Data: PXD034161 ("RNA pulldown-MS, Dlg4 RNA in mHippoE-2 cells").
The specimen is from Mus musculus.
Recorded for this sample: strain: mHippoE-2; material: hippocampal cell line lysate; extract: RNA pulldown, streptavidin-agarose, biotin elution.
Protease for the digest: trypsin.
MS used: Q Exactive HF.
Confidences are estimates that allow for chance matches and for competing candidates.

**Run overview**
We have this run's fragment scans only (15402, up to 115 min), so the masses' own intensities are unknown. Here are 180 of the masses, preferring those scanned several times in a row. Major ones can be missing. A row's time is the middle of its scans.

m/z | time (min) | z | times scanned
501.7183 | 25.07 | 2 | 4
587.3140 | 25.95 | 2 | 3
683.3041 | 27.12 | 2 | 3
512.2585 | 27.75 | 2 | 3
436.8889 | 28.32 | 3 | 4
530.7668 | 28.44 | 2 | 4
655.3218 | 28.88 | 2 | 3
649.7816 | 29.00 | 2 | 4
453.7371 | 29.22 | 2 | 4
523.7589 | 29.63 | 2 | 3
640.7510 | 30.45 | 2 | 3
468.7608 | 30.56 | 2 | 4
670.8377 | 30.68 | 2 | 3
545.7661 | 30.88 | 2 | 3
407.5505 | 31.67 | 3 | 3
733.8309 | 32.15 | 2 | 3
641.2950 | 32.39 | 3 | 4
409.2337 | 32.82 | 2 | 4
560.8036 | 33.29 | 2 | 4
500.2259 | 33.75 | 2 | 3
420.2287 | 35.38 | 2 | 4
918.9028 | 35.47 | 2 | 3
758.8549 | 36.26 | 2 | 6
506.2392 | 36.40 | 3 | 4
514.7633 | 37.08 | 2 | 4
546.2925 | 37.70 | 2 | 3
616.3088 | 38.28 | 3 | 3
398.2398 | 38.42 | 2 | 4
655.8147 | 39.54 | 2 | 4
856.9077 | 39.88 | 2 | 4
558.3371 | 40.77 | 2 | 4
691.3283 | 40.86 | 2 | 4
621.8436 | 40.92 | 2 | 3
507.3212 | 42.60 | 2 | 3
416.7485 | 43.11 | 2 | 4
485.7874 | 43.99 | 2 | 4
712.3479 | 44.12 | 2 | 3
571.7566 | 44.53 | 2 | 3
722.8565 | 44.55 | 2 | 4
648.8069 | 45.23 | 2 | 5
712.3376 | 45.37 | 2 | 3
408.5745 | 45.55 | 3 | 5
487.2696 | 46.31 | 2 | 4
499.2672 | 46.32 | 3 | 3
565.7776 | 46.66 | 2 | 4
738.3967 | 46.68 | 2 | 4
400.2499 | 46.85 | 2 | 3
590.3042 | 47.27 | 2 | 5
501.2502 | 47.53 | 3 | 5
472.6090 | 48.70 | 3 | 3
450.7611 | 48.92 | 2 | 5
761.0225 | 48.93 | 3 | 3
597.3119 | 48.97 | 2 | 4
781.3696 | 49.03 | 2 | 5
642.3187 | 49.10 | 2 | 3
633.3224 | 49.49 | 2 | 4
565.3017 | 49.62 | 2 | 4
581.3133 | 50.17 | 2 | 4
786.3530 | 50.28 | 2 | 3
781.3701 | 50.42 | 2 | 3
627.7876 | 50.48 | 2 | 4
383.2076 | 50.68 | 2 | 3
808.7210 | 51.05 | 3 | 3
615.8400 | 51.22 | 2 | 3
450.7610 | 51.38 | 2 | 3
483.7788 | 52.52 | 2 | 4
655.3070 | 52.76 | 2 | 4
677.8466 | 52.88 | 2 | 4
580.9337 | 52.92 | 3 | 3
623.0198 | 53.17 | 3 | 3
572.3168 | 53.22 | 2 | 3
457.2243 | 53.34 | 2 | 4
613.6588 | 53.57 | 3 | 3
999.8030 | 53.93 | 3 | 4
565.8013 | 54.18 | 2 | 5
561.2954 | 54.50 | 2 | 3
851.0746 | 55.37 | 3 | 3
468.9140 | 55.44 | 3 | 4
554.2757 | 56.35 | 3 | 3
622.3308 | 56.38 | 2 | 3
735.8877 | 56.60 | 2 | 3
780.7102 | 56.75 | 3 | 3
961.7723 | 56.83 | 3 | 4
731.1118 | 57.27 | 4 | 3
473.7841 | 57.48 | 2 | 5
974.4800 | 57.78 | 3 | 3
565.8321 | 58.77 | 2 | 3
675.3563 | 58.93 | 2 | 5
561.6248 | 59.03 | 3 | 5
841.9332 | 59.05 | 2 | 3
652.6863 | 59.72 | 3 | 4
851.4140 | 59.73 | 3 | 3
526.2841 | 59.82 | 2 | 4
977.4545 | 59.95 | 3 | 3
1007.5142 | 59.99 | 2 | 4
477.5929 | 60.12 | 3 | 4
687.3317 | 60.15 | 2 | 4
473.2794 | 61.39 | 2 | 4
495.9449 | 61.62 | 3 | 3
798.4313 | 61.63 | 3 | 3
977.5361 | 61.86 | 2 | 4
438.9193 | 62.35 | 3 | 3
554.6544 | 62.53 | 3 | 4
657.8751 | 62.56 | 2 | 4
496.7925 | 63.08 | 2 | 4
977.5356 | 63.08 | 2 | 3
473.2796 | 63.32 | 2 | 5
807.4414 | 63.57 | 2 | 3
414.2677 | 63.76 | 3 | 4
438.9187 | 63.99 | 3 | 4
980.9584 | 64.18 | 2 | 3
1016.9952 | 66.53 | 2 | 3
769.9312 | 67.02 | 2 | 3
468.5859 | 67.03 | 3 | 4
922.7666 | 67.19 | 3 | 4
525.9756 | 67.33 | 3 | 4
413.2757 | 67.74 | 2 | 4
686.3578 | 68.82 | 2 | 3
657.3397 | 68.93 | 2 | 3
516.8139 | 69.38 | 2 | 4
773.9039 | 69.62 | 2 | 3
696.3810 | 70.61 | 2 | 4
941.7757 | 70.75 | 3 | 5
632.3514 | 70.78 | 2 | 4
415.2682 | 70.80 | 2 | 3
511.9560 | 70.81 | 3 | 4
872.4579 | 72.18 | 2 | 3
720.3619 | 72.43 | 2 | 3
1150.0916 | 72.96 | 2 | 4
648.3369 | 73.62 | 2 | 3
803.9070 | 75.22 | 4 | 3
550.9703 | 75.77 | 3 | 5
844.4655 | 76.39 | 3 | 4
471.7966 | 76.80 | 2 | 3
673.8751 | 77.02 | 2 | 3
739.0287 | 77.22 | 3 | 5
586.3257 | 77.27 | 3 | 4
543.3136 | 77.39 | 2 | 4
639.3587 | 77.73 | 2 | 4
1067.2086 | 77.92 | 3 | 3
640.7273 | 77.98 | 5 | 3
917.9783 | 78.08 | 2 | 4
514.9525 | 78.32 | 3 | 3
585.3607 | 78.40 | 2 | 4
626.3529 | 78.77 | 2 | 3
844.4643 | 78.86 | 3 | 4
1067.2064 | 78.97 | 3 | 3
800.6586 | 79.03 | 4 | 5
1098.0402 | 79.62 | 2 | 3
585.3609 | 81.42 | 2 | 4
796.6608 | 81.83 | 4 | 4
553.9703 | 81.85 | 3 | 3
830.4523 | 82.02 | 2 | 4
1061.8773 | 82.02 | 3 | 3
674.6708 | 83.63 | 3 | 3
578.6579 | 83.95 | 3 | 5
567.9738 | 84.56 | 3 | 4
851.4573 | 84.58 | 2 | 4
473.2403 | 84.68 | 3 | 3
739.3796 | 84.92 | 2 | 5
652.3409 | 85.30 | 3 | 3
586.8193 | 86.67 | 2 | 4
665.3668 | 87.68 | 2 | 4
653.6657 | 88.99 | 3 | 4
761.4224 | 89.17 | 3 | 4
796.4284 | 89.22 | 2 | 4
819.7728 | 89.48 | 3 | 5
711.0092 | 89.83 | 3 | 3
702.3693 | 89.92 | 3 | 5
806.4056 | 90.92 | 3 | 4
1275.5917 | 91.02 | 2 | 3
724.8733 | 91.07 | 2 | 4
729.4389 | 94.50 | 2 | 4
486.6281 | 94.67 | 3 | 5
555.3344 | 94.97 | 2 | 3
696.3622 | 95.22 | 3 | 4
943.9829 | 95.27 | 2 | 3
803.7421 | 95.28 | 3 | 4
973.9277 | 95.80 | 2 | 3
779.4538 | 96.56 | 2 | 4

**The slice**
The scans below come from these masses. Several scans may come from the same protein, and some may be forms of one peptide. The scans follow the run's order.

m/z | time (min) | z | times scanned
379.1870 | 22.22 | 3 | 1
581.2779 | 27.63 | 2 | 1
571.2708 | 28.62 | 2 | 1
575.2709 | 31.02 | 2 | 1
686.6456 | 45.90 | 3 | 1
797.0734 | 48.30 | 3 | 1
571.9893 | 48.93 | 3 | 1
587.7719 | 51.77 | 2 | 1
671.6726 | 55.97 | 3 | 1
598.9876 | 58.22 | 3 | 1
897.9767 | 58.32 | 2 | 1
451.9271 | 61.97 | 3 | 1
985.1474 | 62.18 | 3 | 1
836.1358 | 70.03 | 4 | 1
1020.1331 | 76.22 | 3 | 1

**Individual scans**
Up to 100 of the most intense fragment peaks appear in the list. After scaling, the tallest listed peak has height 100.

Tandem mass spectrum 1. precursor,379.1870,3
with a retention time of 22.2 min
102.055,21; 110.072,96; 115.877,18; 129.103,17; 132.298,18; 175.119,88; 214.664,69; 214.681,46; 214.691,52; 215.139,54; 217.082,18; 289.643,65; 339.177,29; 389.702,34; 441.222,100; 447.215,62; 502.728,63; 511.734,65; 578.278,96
Peptide call: LEDTVHHER, probability 99%
Assignments: 102.055 (Imm-E), 110.072 (Imm-H), 175.119 (y1), 215.139 (a2), 217.082 (internal DT), 289.643 (y4^2), 339.177 (y5^2), 389.702 (y6^2), 441.222 (y3), 447.215 (y7^2), 502.728 (y8-H2O^2), 511.734 (y8^2), 578.278 (y4)

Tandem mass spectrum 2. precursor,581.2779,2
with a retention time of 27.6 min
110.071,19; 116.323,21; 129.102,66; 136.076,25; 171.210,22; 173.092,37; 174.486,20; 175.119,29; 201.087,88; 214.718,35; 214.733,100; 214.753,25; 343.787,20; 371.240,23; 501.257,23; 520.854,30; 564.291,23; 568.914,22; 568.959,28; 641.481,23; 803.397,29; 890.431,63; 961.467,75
Peptide call: AEASSNDIAGAR, probability 90%
Assignments: 173.092 (a2), 175.119 (y1), 201.087 (b2), 803.397 (y8), 890.431 (y9), 961.467 (y10)

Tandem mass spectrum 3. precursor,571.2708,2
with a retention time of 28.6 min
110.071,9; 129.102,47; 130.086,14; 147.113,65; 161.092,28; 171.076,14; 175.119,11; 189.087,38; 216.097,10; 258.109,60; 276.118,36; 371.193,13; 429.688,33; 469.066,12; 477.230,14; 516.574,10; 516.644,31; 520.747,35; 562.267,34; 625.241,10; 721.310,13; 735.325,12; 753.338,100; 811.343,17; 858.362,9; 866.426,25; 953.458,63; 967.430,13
Peptide call: STSFTENDLK, probability 90%
Assignments: 129.102 (y1-H2O), 130.086 (y1-NH3), 147.113 (y1), 161.092 (a2), 171.076 (b2-H2O), 189.087 (b2), 258.109 (b3-H2O), 276.118 (b3), 477.230 (y8^2), 562.267 (p-H2O^2), 866.426 (y7), 953.458 (y8)

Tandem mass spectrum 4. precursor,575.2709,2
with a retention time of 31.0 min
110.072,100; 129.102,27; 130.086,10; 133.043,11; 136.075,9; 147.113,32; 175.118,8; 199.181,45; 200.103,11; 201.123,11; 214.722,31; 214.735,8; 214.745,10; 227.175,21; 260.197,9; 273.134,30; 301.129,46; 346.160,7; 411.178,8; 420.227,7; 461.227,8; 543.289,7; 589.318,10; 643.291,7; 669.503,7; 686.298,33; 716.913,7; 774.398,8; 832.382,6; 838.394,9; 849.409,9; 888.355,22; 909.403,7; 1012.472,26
Peptide call: HYQDVSC(cam)LK, probability 99%
Assignments: 110.072 (Imm-H), 129.102 (y1-H2O), 130.086 (y1-NH3), 133.043 (Imm-C(cam)), 136.075 (Imm-Y), 147.113 (y1), 260.197 (y2), 273.134 (a2), 301.129 (b2), 411.178 (b3-H2O), 420.227 (y3), 832.382 (y7-NH3), 849.409 (y7), 1012.472 (y8)

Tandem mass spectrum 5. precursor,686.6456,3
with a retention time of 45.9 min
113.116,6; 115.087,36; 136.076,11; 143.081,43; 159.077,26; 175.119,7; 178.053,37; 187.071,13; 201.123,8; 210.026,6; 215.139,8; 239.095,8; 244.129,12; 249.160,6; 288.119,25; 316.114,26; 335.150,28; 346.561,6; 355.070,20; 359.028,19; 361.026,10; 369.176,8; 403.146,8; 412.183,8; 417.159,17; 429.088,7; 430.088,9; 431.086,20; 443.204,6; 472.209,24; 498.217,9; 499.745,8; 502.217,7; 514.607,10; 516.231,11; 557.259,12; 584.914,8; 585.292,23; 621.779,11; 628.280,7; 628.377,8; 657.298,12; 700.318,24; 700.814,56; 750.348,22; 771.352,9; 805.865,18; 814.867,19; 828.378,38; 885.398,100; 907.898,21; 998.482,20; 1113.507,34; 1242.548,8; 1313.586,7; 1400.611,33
Peptide call: AATGEEVSAEDLGGADLHC(cam)R, probability 99%
Assignments: 115.087 (a2), 143.081 (b2), 159.077 (internal TG), 175.119 (y1), 187.071 (internal GE), 244.129 (b3), 288.119 (internal TGE), 316.114 (internal GEE), 335.150 (y2), 403.146 (internal SAED), 412.183 (b5-H2O), 417.159 (internal TGEE), 443.204 (y8^2), 472.209 (y3), 499.745 (y9^2), 557.259 (y10^2), 585.292 (y4), 621.779 (y11^2), 657.298 (y12^2), 700.318 (y5), 700.814 (y13^2), 750.348 (y14^2), 771.352 (y6), 805.865 (y15-H2O^2), 814.867 (y15^2), 828.378 (y7), 885.398 (y8), 907.898 (y17^2), 998.482 (y9), 1113.507 (y10), 1242.548 (y11), 1313.586 (y12), 1400.611 (y13)

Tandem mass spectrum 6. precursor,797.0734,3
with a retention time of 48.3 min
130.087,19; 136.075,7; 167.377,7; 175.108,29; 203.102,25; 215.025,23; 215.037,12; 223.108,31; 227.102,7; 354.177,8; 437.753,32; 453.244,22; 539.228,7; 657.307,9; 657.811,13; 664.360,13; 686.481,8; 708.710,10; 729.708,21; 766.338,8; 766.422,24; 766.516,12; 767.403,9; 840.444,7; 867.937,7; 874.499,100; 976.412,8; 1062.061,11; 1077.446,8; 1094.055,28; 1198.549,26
Peptide call: TTPGAQVSNLGM(ox)ENVPLSSTNKK, probability 60%
Assignments: 130.087 (y1-NH3), 175.108 (a2), 203.102 (b2), 354.177 (internal PGAQ), 437.753 (y8^2), 453.244 (internal PGAQV), 664.360 (y6), 729.708 (y21^3), 767.403 (y14^2), 867.937 (y16^2), 874.499 (y8), 1062.061 (y21-CH4SO^2), 1094.055 (y21^2)

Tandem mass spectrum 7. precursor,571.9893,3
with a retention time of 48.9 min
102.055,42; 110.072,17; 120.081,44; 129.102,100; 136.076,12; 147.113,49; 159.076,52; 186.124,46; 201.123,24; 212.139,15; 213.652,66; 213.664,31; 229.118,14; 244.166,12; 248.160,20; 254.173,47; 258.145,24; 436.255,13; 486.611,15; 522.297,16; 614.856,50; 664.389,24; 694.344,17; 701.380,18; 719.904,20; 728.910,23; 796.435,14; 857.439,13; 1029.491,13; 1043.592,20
Peptide call: TGVEVGKPTHFTVLTK, probability 90%
Assignments: 102.055 (Imm-E), 110.072 (Imm-H), 120.081 (Imm-F), 129.102 (y1-H2O), 147.113 (y1), 159.076 (b2), 186.124 (internal GK), 201.123 (internal TV), 229.118 (internal VE), 248.160 (y2), 258.145 (b3), 522.297 (y9^2), 614.856 (y11^2), 664.389 (y12^2), 719.904 (y13-H2O^2), 728.910 (y13^2), 1043.592 (y9)

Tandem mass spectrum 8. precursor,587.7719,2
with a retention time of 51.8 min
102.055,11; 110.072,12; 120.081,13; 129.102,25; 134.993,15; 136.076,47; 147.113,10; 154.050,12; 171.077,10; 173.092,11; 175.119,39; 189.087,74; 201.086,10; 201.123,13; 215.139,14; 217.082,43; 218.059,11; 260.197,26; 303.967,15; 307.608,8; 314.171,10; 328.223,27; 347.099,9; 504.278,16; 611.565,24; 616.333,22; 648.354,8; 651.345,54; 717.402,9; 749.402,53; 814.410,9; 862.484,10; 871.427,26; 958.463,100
Peptide call: SESGYFSLER, probability 99%
Assignments: 102.055 (Imm-E), 120.081 (Imm-F), 136.076 (Imm-Y), 175.119 (y1), 189.087 (a2), 201.123 (internal SL), 217.082 (b2), 504.278 (y4), 651.345 (y5), 814.410 (y6), 871.427 (y7), 958.463 (y8)
Likely co-fragmented peptide: EALITASETLK (2+, m/z 588.33): 147.113 (y1), 201.086 (b2), 260.197 (y2), 314.171 (b3), 648.354 (y6), 749.402 (y7), 862.484 (y8)

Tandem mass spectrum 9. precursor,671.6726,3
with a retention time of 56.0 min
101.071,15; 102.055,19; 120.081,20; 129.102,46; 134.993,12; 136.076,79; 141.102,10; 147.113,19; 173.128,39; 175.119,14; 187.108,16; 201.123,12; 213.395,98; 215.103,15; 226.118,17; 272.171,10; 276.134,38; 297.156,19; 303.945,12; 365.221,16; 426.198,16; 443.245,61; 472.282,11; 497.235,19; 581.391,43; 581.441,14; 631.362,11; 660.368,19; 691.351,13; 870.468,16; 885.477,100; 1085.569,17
Peptide call: DVFQAAPAQEAPQTSSLPR, probability 90%
Assignments: 101.071 (Imm-Q), 102.055 (Imm-E), 120.081 (Imm-F), 175.119 (y1), 187.108 (a2), 215.103 (b2), 272.171 (y2), 297.156 (internal PAQ), 426.198 (internal PAQE), 443.245 (y8^2), 472.282 (y4), 497.235 (internal PAQEA), 660.368 (y6), 691.351 (y13^2), 885.477 (y8), 1085.569 (y10)

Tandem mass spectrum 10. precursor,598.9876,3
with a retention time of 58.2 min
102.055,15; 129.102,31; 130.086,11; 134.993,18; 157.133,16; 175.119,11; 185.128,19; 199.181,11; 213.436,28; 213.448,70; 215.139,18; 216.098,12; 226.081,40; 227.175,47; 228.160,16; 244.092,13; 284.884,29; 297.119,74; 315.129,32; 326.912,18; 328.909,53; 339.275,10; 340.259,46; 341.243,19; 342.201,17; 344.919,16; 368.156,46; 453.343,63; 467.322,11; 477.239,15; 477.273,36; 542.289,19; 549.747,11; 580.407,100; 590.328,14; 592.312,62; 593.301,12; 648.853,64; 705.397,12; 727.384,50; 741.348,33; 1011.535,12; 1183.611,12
Peptide call: ENAALLTANGLHLSQSR, probability 99%
Assignments: 102.055 (a1), 175.119 (y1), 216.098 (a2), 226.081 (b2-H2O), 244.092 (b2), 297.119 (b3-H2O), 315.129 (b3), 368.156 (b4-H2O), 477.239 (y4), 590.328 (y5), 592.312 (y11^2), 648.853 (y12^2), 705.397 (y13^2), 727.384 (y6), 1011.535 (y9), 1183.611 (y11)

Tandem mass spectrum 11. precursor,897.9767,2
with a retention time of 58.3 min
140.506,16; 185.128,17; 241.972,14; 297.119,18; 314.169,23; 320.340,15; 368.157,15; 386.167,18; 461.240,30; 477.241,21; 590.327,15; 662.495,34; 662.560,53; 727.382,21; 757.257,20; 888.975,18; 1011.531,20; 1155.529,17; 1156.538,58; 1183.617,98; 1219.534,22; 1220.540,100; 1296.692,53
The same neutral mass as scan 10, in a different charge state and at about the same time. Shared peaks include scan 10's y4, y5, y6, y9 and y11.
Peptide call: ENAALLTANGLHLSQSR, probability 90%
Assignments: 185.128 (internal AL), 297.119 (b3-H2O), 368.157 (b4-H2O), 386.167 (b4), 477.241 (y4), 590.327 (y5), 727.382 (y6), 888.975 (p-H2O^2), 1011.531 (y9), 1183.617 (y11), 1296.692 (y12)

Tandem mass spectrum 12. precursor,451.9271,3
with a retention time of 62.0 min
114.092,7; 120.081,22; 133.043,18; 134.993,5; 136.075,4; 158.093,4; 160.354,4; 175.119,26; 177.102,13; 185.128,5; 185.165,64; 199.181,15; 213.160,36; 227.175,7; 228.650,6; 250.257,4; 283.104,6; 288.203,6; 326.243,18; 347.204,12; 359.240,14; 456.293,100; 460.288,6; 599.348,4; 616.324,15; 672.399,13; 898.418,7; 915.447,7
Peptide call: LVILANNC(cam)PALR, probability 99%
Assignments: 133.043 (Imm-C(cam)), 158.093 (y1-NH3), 175.119 (y1), 185.128 (internal LA), 185.165 (a2), 199.181 (internal IL-CO), 213.160 (b2), 227.175 (internal IL), 228.650 (y4^2), 288.203 (y2), 326.243 (b3), 359.240 (y3), 456.293 (y4), 616.324 (y5), 898.418 (y8-NH3), 915.447 (y8)

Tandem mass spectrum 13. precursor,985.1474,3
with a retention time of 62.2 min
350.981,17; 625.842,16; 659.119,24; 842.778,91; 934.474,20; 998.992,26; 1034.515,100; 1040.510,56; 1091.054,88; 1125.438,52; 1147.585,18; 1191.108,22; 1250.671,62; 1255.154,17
Peptide call: EGEEQSLLAEEADSSKPGPSAPDVAAQLK, probability 90%
Assignments: 625.842 (y13^2), 934.474 (y19^2), 998.992 (y20^2), 1034.515 (y21^2), 1091.054 (y22^2), 1147.585 (y23^2), 1191.108 (y24^2), 1250.671 (y13), 1255.154 (y25^2)

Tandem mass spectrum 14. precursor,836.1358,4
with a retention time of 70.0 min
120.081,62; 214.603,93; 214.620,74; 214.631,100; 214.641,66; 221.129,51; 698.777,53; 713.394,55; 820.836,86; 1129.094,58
Peptide call: (pyro)-QRDHGEVGM(ox)EEEPFALGAEASNFQQEPIAR, probability 60%
Assignments: 120.081 (Imm-F), 698.777 (b12^2), 713.394 (y6), 820.836 (b14^2)

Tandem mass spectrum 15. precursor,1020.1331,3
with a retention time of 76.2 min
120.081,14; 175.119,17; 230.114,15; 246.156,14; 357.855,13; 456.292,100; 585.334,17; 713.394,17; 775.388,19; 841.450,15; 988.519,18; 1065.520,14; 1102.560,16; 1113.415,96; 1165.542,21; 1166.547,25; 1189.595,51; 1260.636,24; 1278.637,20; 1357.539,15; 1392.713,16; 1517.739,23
Peptide call: DHGEVGMEEEPFALGAEASNFQQEPIAR, probability 90%
Assignments: 120.081 (Imm-F), 175.119 (y1), 246.156 (y2), 456.292 (y4), 585.334 (y5), 713.394 (y6), 841.450 (y7), 988.519 (y8), 1102.560 (y9), 1113.415 (b10), 1189.595 (y10), 1260.636 (y11), 1357.539 (b12), 1517.739 (y14)

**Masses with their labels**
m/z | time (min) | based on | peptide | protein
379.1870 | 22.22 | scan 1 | LEDTVHHER | Arhgap22
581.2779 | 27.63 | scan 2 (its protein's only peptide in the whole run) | AEASSNDIAGAR | Cic (rests on one peptide)
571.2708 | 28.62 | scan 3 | STSFTENDLK | Synpo
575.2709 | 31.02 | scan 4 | HYQDVSC(cam)LK | Wdr18
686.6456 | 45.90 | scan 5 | AATGEEVSAEDLGGADLHC(cam)R | Mccc2
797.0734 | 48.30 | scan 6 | TTPGAQVSNLGM(ox)ENVPLSSTNKK (uncertain) | Spats2, if the peptide is right
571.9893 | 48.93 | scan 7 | TGVEVGKPTHFTVLTK | Flnc
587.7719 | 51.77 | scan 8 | SESGYFSLER | Triobp
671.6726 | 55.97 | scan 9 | DVFQAAPAQEAPQTSSLPR | Triobp
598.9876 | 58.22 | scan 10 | ENAALLTANGLHLSQSR | Synpo
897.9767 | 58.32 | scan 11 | ENAALLTANGLHLSQSR | Synpo
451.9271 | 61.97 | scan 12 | LVILANNC(cam)PALR | Rpl30
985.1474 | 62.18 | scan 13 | EGEEQSLLAEEADSSKPGPSAPDVAAQLK | Ubr5
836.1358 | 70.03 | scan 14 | (pyro)-QRDHGEVGM(ox)EEEPFALGAEASNFQQEPIAR (uncertain) | Synpo, if the peptide is right
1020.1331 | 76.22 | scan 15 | DHGEVGMEEEPFALGAEASNFQQEPIAR | Synpo

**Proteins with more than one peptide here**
- Scans 3, 10, 11 and 15: 3 peptides of Synaptopodin (Synpo, Q8CC35). These scans cover residues 132-141, 271-287 and 641-668 of its 929 residues. Scan 14 may belong here too.
- Scans 8 and 9: 2 peptides of TRIO and F-actin-binding protein (Triobp, Q99KW3). These scans cover residues 233-242 and 271-289 of its 2014 residues.